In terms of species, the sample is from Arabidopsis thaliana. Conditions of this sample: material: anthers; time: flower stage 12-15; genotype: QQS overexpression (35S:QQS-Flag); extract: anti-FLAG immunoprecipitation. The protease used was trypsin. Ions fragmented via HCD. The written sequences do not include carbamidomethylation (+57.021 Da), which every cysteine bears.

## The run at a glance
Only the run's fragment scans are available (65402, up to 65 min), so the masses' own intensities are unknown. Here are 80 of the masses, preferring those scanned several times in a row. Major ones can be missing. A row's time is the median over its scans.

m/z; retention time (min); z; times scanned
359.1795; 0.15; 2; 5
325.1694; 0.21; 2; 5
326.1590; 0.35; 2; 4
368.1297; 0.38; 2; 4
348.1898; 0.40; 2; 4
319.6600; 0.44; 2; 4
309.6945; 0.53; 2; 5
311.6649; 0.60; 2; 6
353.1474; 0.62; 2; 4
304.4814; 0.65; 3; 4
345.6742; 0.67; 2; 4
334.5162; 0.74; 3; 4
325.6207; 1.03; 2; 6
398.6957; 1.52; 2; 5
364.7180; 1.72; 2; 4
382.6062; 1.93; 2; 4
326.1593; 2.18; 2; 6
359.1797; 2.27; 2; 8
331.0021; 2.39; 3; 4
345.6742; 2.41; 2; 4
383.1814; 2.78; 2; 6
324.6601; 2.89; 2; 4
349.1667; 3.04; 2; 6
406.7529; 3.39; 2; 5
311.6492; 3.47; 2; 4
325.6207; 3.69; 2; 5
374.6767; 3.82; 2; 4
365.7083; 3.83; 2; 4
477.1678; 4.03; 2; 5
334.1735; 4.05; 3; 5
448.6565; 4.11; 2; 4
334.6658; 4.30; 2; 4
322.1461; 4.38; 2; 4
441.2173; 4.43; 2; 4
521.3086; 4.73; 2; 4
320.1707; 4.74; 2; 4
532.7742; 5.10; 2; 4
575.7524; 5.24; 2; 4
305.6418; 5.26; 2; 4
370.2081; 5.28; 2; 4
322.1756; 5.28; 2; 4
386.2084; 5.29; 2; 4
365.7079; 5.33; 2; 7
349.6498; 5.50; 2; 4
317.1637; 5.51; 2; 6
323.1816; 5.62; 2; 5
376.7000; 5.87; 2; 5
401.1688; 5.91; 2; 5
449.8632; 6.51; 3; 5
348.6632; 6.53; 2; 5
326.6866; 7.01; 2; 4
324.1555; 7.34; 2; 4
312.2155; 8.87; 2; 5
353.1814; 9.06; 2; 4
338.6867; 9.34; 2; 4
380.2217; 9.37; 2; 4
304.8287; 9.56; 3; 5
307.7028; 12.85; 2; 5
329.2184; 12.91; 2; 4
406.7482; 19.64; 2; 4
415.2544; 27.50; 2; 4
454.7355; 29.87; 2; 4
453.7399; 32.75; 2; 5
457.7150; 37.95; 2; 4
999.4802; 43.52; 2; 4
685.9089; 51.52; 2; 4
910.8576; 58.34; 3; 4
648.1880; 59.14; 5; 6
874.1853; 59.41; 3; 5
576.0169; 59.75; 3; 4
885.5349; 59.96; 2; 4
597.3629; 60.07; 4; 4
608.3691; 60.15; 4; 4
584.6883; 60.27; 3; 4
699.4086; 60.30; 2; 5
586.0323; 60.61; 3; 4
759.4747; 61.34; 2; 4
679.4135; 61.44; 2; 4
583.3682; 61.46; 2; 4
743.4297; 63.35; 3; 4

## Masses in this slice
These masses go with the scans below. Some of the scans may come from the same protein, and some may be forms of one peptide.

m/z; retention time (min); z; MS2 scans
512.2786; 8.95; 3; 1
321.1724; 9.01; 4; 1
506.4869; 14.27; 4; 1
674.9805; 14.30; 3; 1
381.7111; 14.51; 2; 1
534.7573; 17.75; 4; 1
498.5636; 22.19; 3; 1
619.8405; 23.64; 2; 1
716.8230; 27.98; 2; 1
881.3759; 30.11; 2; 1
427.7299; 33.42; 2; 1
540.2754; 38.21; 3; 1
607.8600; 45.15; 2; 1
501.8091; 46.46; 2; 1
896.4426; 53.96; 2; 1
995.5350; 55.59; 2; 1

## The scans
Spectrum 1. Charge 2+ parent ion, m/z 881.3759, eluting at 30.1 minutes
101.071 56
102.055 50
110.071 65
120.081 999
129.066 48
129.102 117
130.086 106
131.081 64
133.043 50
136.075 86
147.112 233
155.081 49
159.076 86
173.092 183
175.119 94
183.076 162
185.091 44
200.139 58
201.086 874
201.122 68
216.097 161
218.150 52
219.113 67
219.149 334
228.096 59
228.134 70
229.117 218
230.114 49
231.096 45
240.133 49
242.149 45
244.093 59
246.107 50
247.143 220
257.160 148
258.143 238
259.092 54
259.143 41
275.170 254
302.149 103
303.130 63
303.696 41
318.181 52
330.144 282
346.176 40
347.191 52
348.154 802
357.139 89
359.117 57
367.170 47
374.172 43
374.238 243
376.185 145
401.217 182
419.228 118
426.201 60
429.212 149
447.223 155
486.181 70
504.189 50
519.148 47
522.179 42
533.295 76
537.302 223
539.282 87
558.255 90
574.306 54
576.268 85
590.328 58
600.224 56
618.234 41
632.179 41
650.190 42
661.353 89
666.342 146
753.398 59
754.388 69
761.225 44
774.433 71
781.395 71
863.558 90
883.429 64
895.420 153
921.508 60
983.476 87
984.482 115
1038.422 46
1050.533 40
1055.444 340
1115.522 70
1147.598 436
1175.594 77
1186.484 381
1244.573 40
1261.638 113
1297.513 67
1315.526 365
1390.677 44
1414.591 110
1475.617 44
ID: EAFVEMCNDEYVQK
Confidence: 99%
Interpreted peaks:
101.071: Q immonium
102.055: a1
120.081: F immonium
129.102: y1-H2O
130.086: y1-NH3
133.043: C(cam) immonium
136.075: Y immonium
147.112: y1
173.092: a2
183.076: b2-H2O
200.139: internal VQ-CO
201.086: b2
201.122: internal VE-CO
219.113: internal AF
219.149: internal FV-CO
228.134: internal VQ
229.117: internal VE
247.143: internal FV
257.160: y2-H2O
258.143: y2-NH3
275.170: y2
318.181: internal AFV
330.144: b3-H2O
348.154: b3
359.117: internal NDE
374.238: y3
376.185: internal FVE
419.228: a4
429.212: b4-H2O
447.223: b4
519.148: internal CNDE
522.179: internal NDEY
537.302: y4
558.255: b5-H2O
576.268: b5
666.342: y5
895.420: y7
1038.422: y8-NH3
1055.444: y8
1186.484: y9
1297.513: y10-H2O
1315.526: y10
1414.591: y11

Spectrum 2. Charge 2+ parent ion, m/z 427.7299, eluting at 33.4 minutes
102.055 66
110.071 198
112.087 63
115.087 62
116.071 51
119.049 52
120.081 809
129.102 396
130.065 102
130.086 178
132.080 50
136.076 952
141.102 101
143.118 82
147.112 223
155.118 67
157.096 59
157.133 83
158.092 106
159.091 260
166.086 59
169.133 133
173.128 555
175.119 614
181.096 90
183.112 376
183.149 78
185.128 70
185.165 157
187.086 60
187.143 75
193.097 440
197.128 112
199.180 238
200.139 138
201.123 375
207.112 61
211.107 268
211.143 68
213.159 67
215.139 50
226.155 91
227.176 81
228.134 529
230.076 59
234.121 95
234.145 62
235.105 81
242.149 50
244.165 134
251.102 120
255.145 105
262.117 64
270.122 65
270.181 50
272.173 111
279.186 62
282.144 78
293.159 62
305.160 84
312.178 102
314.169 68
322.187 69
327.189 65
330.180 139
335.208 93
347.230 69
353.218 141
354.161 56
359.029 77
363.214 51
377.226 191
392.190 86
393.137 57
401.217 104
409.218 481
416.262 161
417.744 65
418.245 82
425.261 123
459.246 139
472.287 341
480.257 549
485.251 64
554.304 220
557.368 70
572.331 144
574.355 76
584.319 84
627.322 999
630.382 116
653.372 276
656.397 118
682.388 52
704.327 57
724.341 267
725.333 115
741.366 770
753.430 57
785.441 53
ID: INFASFR
Confidence: 99%
Interpreted peaks:
112.087: R-NH3 immonium
120.081: F immonium
158.092: y1-NH3
175.119: y1
200.139: a2
211.107: b2-NH3
228.134: b2
305.160: y2-NH3
314.169: y5^2
322.187: y2
392.190: y3-NH3
409.218: y3
480.257: y4
627.322: y5
724.341: y6-NH3
741.366: y6

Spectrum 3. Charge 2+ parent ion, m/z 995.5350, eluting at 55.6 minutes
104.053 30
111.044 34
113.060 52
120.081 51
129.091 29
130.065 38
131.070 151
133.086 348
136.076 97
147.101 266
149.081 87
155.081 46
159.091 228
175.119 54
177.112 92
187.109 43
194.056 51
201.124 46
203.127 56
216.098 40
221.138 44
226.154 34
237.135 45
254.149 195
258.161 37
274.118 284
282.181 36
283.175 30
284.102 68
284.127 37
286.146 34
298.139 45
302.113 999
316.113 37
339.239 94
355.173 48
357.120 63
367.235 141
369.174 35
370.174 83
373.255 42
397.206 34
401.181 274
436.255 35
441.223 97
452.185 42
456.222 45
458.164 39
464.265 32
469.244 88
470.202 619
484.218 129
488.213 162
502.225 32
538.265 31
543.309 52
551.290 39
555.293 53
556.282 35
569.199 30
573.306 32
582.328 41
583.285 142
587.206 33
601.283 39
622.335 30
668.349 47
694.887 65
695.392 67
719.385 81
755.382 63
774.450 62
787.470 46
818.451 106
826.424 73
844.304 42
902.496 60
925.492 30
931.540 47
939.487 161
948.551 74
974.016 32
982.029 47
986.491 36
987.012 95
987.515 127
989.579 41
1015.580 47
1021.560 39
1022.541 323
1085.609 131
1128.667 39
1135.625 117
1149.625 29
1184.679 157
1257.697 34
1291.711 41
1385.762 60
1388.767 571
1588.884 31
ID: not identified

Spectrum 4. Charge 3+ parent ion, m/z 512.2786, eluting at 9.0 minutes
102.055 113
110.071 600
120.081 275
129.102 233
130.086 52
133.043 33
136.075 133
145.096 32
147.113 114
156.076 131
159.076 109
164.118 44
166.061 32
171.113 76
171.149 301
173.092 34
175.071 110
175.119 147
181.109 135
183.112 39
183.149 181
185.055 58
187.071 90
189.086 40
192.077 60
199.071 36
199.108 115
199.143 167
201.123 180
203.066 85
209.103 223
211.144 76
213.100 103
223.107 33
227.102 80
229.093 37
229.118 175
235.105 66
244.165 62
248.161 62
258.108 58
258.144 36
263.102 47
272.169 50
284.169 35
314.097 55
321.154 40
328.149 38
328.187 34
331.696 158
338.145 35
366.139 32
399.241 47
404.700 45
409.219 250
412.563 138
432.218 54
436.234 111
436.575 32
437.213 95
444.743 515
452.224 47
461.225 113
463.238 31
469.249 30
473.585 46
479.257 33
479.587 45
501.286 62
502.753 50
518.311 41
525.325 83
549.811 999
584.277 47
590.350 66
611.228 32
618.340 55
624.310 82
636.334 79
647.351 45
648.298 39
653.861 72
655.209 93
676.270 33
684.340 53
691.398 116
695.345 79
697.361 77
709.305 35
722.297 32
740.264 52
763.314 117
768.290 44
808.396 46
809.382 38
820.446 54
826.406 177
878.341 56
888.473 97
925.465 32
ID: VEAHPIPEHPRPR
Confidence: 99%
Interpreted peaks:
102.055: E immonium
110.071: H immonium
175.119: y1
201.123: a2
229.118: b2
272.169: y2
331.696: y5^2
338.145: internal EAH
409.219: a4
412.563: y10^3
436.234: y7-NH3^2
437.213: b4
444.743: y7^2
479.257: y12^3
479.587: y12^3 iso1
501.286: y8^2
525.325: y4
549.811: y9^2
618.340: y10^2
647.351: b6
653.861: y11^2
888.473: y7

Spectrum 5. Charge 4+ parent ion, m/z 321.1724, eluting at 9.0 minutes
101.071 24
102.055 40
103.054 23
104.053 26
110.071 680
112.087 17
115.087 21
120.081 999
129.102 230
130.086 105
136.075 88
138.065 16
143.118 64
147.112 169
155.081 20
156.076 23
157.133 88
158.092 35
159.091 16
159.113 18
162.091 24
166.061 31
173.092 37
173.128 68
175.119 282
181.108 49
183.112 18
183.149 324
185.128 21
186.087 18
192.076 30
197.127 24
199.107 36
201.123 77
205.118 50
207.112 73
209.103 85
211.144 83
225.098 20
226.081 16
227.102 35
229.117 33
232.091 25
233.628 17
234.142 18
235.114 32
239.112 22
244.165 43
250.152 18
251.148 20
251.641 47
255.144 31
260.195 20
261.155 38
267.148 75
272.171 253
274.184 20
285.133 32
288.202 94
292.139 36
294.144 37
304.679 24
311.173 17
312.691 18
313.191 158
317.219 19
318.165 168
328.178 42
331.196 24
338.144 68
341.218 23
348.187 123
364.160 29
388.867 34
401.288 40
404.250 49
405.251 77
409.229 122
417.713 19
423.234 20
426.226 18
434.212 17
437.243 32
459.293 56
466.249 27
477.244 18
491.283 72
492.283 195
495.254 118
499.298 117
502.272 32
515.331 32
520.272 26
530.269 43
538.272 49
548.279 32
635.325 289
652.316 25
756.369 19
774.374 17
Relative to scan 4, the neutral mass is about 253.15 Da lighter. Shared peaks include that scan's b2, y1 and y2. Moved by the same mass, divided by the ion's charge: scan 4's y5^2 to 205.118 (y3^2 here), y7 to 635.325 (y5 here), y7^2 to 318.165 (y5^2 here), y9^2 to 423.234 (y7^2 here), y10^3 to 328.178 (y8^3 here).
ID: VEAHPIPEHPR
Confidence: 99%
Interpreted peaks:
102.055: E immonium
110.071: H immonium
112.087: R-NH3 immonium
158.092: y1-NH3
175.119: y1
201.123: a2
205.118: y3^2
229.117: b2
255.144: y2-NH3
272.171: y2
318.165: y5^2
328.178: y8^3
338.144: internal EAH
364.160: internal PEH
409.229: y3
423.234: y7^2
477.244: internal IPEH
538.272: y4
635.325: y5

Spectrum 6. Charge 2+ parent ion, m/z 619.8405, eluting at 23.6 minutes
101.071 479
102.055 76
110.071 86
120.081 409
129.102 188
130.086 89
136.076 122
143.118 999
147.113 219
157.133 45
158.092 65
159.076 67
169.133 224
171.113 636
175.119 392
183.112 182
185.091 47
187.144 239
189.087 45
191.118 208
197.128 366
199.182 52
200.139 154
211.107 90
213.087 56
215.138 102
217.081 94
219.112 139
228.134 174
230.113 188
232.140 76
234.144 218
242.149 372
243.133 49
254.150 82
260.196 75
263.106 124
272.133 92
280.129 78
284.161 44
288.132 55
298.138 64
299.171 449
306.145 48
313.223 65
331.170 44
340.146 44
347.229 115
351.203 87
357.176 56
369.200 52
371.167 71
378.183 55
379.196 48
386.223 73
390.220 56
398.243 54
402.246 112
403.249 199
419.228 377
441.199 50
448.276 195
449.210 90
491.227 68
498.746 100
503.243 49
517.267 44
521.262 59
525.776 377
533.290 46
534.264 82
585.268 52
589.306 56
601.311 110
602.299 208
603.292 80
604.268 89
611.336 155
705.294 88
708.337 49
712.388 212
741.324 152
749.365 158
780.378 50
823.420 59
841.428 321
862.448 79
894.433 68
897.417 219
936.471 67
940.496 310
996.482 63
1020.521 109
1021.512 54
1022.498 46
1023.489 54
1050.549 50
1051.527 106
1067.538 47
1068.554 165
ID: AVQVETYTLSK
Confidence: 90%
Interpreted peaks:
101.071: Q immonium
102.055: E immonium
129.102: y1-H2O
130.086: y1-NH3
136.076: Y immonium
143.118: a2
147.113: y1
171.113: b2
234.144: y2
299.171: b3
347.229: y3
357.176: internal QVE
398.243: b4
448.276: y4
525.776: y9-H2O^2
611.336: y5
712.388: y6
823.420: y7-H2O
841.428: y7
940.496: y8
1050.549: y9-H2O
1051.527: y9-NH3
1068.554: y9

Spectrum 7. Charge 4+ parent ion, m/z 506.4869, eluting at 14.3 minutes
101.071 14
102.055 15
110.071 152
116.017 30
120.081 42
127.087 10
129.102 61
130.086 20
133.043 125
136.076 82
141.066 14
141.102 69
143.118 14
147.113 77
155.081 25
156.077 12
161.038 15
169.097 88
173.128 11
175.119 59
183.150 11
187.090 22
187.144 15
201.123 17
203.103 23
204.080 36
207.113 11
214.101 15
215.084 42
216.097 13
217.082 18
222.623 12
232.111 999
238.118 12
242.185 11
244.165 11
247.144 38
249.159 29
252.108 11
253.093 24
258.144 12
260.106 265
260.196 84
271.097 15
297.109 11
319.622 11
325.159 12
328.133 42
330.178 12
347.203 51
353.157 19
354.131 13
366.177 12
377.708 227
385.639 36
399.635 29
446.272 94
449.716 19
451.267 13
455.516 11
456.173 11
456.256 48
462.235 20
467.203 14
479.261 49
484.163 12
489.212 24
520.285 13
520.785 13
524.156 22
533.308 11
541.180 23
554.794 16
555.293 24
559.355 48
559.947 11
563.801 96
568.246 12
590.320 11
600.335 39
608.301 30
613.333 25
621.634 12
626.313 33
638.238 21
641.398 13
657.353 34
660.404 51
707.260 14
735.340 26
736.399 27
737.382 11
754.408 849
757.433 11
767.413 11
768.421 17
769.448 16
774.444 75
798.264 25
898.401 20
ID: CADHGPCVSGAHNTIVTAR
Confidence: 99%
Interpreted peaks:
110.071: H immonium
133.043: a1
175.119: y1
204.080: a2
216.097: internal SGA
271.097: b5^2
319.622: b6^2
330.178: y3-NH3
347.203: y3
353.157: internal HNT
399.635: b7^2
446.272: y4
456.256: y8^2
484.163: b4
520.285: y10^2
520.785: y10^2 iso1
541.180: b5
554.794: y11-H2O^2
555.293: y11-NH3^2
559.355: y5
563.801: y11^2
613.333: y12^2
621.634: y18^3
638.238: b6
660.404: y6
774.444: y7
798.264: b7

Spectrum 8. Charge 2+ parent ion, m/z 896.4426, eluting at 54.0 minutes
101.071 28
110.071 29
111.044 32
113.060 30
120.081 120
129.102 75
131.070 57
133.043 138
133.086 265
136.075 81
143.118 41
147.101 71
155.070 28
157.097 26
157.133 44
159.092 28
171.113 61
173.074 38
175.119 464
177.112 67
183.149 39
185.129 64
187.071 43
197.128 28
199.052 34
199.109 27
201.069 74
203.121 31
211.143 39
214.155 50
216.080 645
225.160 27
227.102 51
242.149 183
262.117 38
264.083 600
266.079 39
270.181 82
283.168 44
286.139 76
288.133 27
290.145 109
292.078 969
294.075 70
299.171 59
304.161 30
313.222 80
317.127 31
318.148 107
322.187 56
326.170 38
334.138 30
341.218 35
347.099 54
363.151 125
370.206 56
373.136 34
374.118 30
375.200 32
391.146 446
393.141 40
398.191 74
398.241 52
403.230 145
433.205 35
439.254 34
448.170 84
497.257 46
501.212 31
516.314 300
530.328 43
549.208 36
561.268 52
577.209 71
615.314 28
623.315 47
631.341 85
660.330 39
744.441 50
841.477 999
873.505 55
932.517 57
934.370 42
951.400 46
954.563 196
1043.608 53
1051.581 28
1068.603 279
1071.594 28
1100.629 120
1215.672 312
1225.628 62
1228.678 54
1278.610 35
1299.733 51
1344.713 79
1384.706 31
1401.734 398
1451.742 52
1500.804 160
ID: CMVGEFNLPLDIIDR
Confidence: 99%
Interpreted peaks:
120.081: F immonium
129.102: internal VG-CO
133.043: a1
157.097: internal VG
175.119: y1
183.149: internal LP-CO
187.071: internal GE
211.143: internal LP
262.117: internal FN
264.083: a2
286.139: internal VGE
290.145: y2
292.078: b2
326.170: internal PLD
334.138: internal GEF
363.151: a3
373.136: b3-H2O
375.200: internal FNL
391.146: b3
403.230: y3
433.205: internal VGEF
439.254: internal LPLD
448.170: b4
516.314: y4
577.209: b5
631.341: y5
841.477: y7
934.370: b8-NH3
951.400: b8
954.563: y8
1051.581: y9-NH3
1068.603: y9
1215.672: y10
1344.713: y11
1384.706: y12-NH3
1401.734: y12
1500.804: y13

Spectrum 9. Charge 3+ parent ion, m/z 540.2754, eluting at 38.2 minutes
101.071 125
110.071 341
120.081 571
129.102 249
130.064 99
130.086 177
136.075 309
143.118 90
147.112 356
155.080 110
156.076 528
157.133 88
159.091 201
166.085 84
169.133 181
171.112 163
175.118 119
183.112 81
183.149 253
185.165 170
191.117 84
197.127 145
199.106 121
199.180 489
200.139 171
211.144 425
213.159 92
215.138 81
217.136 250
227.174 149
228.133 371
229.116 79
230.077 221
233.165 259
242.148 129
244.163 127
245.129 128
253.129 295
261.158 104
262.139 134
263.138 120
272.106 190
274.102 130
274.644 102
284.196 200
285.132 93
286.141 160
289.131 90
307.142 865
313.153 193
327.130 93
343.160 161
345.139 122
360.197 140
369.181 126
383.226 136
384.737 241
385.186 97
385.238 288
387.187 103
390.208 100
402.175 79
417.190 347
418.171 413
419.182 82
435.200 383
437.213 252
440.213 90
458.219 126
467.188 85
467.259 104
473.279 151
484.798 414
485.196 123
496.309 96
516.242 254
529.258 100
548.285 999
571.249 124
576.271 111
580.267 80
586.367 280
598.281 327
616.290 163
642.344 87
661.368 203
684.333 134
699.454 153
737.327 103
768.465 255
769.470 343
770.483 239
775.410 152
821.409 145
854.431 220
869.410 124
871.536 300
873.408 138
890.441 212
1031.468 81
ID: IGDTAGTIDNIIQCK
Confidence: 99%
Interpreted peaks:
101.071: Q immonium
129.102: y1-H2O
130.086: y1-NH3
143.118: a2
147.112: y1
171.112: b2
274.102: internal GDT
274.644: y4^2
286.141: b3
289.131: y2-H2O
307.142: y2
343.160: internal IDN
345.139: internal GDTA
387.187: b4
417.190: y3-H2O
418.171: y3-NH3
435.200: y3
437.213: y7-NH3^2
440.213: b5-H2O
458.219: b5
548.285: y4
598.281: b7-H2O
616.290: b7
661.368: y5
775.410: y6
873.408: y7-NH3
890.441: y7

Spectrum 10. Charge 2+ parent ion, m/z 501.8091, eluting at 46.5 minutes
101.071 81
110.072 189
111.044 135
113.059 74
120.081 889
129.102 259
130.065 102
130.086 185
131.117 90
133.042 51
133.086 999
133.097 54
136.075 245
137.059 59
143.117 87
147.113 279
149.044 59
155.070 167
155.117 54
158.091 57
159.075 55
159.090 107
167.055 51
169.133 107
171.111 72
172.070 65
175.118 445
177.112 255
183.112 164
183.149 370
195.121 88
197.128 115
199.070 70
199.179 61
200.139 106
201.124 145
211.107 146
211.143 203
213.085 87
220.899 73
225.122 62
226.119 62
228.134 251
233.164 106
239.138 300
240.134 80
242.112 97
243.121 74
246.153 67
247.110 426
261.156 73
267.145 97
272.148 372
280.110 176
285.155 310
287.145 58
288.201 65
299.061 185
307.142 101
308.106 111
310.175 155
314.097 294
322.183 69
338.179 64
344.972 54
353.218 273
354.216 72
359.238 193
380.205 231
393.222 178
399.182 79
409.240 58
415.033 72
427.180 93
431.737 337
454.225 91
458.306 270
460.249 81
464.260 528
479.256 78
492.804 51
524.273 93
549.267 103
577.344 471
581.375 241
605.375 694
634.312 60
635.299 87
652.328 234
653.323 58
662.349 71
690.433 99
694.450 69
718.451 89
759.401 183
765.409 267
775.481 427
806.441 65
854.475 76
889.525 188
ID: LNGLFVLAR
Confidence: 99%
Interpreted peaks:
120.081: F immonium
158.091: y1-NH3
175.118: y1
200.139: a2
211.107: b2-NH3
228.134: b2
246.153: y2
267.145: b3-H2O
285.155: b3
359.238: y3
458.306: y4
492.804: parent-H2O^2
605.375: y5
775.481: y7
889.525: y8

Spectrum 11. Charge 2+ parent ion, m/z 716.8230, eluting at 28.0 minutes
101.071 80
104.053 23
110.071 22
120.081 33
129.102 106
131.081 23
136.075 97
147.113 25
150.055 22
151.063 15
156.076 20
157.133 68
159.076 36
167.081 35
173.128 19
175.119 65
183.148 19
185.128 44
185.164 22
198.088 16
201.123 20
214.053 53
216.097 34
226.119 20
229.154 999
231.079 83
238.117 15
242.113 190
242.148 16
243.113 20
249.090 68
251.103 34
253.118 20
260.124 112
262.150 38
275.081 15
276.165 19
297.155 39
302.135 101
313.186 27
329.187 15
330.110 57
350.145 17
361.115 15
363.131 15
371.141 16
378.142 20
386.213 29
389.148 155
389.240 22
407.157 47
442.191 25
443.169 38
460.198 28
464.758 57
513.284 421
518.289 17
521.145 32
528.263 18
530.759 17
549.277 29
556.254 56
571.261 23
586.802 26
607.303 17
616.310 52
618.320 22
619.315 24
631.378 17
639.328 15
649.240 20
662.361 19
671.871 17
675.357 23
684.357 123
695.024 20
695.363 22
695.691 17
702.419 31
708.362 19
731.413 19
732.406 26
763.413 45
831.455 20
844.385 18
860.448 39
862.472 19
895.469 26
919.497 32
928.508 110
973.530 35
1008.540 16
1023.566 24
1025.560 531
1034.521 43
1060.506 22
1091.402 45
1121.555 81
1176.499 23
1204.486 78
ID: MDNCKPCGGAIPL
Confidence: 40%
Could also be: something else (confidence 60%)
Interpreted peaks:
104.053: M immonium
229.154: y2
242.148: internal GAI
275.081: internal CGG
361.115: b3
443.169: internal PCGGA
521.145: b4
556.254: internal PCGGAI
649.240: b5
895.469: y9-NH3
1091.402: b10
1204.486: b11

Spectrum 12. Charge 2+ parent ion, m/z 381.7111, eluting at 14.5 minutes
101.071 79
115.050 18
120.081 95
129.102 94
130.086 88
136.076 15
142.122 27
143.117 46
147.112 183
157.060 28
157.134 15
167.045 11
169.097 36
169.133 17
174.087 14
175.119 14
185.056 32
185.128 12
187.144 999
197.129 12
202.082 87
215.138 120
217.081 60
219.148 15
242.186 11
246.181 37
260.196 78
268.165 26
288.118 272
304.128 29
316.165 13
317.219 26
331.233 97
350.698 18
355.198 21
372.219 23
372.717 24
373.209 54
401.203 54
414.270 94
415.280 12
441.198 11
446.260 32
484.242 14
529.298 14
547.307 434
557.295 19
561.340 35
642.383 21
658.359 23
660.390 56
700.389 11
ID: SNFPAVK
Confidence: 99%
Interpreted peaks:
120.081: F immonium
129.102: y1-H2O
130.086: y1-NH3
147.112: y1
174.087: a2
185.056: b2-NH3
202.082: b2
246.181: y2
317.219: y3
414.270: y4
561.340: y5
658.359: y6-NH3

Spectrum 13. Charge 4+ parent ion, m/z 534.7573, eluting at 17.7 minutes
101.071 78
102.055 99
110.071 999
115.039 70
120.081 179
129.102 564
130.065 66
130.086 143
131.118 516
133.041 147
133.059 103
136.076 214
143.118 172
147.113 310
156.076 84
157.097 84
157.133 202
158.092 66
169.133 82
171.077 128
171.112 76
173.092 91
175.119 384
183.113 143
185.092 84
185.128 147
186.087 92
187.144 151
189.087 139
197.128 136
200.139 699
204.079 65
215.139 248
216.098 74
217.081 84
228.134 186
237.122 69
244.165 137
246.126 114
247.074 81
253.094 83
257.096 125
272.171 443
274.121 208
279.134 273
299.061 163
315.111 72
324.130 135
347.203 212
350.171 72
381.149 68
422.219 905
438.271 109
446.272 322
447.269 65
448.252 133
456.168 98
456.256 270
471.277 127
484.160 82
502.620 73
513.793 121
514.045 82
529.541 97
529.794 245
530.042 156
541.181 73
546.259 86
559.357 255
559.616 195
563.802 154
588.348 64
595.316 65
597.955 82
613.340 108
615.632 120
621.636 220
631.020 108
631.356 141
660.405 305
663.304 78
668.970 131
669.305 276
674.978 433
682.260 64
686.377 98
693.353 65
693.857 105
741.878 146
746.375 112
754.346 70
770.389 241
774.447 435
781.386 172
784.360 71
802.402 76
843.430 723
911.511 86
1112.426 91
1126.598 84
Against scan 7, the neutral mass is about 113.08 Da heavier. The peaks in common include scan 7's y4, y5, y6, y7, y8^2, y11^2, y12^2 and y18^3.
ID: LCADHGPCVSGAHNTIVTAR
Confidence: 99%
Interpreted peaks:
110.071: H immonium
158.092: y1-NH3
175.119: y1
216.098: internal SGA
246.126: a2
274.121: b2
315.111: internal GPC
324.130: internal ADH
347.203: y3
381.149: internal ADHG
446.272: y4
456.256: y8^2
484.160: internal CADH
559.357: y5
559.616: y16^3
563.802: y11^2
597.955: y17^3
613.340: y12^2
621.636: y18^3
660.405: y6
674.978: y19^3
693.353: y13^2
693.857: y13^2 iso1
741.878: y14^2
770.389: y15^2
774.447: y7
911.511: y8
1126.598: y11

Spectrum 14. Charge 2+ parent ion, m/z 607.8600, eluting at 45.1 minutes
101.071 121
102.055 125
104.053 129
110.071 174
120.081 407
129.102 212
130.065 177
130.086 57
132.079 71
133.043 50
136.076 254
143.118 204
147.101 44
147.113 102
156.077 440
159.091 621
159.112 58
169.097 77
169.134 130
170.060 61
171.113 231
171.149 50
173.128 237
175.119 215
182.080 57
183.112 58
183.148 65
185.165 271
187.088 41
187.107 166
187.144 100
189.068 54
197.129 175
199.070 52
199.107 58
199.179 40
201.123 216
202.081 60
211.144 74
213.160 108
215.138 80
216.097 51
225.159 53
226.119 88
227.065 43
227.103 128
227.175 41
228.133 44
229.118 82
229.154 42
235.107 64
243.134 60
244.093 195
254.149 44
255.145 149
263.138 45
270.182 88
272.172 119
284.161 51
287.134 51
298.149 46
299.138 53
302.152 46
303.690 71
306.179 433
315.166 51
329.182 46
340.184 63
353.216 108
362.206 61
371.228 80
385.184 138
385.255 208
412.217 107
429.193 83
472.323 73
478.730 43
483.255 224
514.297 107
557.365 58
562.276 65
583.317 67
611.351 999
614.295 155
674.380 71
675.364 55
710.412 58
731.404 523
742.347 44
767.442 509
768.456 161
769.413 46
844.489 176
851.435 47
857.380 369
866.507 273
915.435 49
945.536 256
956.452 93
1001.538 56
ID: GLVTLGSDALLR
Confidence: 99%
Interpreted peaks:
143.118: a2
171.113: b2
175.119: y1
270.182: b3
329.182: y6-NH3^2
353.216: b4-H2O
371.228: b4
472.323: y4
514.297: y10-NH3^2
674.380: y6
731.404: y7
844.489: y8
945.536: y9

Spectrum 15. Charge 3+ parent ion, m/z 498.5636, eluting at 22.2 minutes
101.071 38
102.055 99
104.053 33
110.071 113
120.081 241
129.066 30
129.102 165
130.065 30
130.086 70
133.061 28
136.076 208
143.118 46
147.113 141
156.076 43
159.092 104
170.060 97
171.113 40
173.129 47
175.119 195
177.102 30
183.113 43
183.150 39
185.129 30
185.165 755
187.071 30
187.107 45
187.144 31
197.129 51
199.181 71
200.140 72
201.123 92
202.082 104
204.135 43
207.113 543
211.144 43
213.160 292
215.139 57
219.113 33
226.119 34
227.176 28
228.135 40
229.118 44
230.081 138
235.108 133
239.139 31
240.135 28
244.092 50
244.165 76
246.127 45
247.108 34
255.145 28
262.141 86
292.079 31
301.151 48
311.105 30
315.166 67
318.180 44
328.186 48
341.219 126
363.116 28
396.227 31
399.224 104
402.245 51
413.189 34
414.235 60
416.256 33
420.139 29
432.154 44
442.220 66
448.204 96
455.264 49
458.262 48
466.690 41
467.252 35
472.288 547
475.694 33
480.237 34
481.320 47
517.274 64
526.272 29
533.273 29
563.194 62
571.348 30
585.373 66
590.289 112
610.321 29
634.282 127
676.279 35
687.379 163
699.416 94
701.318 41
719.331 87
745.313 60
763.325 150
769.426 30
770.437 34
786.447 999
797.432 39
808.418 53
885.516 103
ID: MCAEAIVEGSQNGK
Confidence: 90%
Interpreted peaks:
101.071: Q immonium
102.055: E immonium
104.053: M immonium
129.102: y1-H2O
130.086: y1-NH3
147.113: y1
187.107: y2-NH3
204.135: y2
292.079: b2
301.151: y3-NH3
318.180: y3
363.116: b3
533.273: y5
563.194: b5
590.289: y6
676.279: b6
701.318: y7-H2O
719.331: y7

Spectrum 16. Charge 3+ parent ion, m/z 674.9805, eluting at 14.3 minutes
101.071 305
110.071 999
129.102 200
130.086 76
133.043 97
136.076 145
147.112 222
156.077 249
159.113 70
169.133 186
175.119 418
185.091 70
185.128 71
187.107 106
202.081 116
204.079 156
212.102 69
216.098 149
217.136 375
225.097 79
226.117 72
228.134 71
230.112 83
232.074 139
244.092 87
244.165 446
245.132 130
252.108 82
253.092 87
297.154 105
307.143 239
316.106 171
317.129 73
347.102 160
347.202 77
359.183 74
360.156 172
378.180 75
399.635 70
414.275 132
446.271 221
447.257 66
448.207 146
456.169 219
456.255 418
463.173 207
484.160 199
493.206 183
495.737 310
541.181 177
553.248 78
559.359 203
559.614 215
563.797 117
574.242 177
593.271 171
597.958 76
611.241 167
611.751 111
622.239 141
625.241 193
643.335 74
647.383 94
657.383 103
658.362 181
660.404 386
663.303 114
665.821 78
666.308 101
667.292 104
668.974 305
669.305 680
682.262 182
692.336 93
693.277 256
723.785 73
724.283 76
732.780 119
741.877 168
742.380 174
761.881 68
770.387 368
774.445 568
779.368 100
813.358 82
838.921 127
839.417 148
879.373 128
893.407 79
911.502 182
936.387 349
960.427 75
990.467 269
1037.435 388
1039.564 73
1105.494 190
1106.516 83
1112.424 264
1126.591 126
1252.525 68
The same neutral mass as scan 7, at another charge and at about the same time. The peaks in common include scan 7's y1, y3, y4, y5, y6, y7, y8^2 and y11^2.
ID: CADHGPCVSGAHNTIVTAR
Confidence: 99%
Interpreted peaks:
110.071: H immonium
133.043: a1
159.113: internal VS-CO
175.119: y1
187.107: internal VS
204.079: a2
216.098: internal NT
225.097: internal DH-CO
232.074: b2
252.108: internal HN
253.092: internal DH
347.102: b3
347.202: y3
399.635: b7^2
446.271: y4
447.257: y8-H2O^2
456.255: y8^2
484.160: b4
541.181: b5
559.359: y5
559.614: y16^3
563.797: y11^2
597.958: y17^3
625.241: b12^2
660.404: y6
668.974: parent-H2O^3
669.305: parent-NH3^3
682.262: b13^2
723.785: b14-H2O^2
724.283: b14-NH3^2
732.780: b14^2
741.877: y14^2
742.380: y14^2 iso1
761.881: y15-NH3^2
770.387: y15^2
774.445: y7
838.921: y16^2
839.417: y16^2 iso1
911.502: y8
1039.564: y10
1112.424: b11
1126.591: y11

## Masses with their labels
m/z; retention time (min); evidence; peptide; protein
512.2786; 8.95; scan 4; VEAHPIPEHPRPR; CHLP
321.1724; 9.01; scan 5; VEAHPIPEHPR; CHLP
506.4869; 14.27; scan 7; CADHGPCVSGAHNTIVTAR; ACLB-1 (or a close relative)
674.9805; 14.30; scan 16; CADHGPCVSGAHNTIVTAR; ACLB-1 (or a close relative)
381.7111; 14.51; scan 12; SNFPAVK; ACLB-1
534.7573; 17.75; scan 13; LCADHGPCVSGAHNTIVTAR; ACLB-1 (or a close relative)
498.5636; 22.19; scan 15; MCAEAIVEGSQNGK; CHLP
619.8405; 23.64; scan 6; AVQVETYTLSK; ACLB-1
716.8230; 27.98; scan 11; MDNCKPCGGAIPL (only a guess); CHLP, if the peptide is right
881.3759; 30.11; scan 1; EAFVEMCNDEYVQK; CHLP
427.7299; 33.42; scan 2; INFASFR; ACLB-1 (or a close relative)
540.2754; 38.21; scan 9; IGDTAGTIDNIIQCK; ACLB-1 (or a close relative)
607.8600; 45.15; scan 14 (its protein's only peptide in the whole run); GLVTLGSDALLR; SPS3 (rests on one peptide)
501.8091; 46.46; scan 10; LNGLFVLAR; ACLB-1 (or a close relative)
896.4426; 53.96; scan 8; CMVGEFNLPLDIIDR; CHLP
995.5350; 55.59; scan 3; unknown; -

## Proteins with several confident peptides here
- Scans 1, 4, 5, 8 and 15: 5 peptides of Geranylgeranyl diphosphate reductase, chloroplastic (CHLP, Q9CA67). These scans cover residues 101-115, 310-322, 355-368 and 409-422 of its 467 residues. Scan 11 may belong here too.
- Scans 2, 6, 7, 9, 10, 12, 13 and 16: 7 peptides of ATP-citrate synthase beta chain protein 1 (ACLB-1, Q9C522). These scans cover residues 83-89, 149-163, 409-428, 509-515, 520-530 and 570-578 of its 608 residues. 5 of the peptides could also come from a close relative.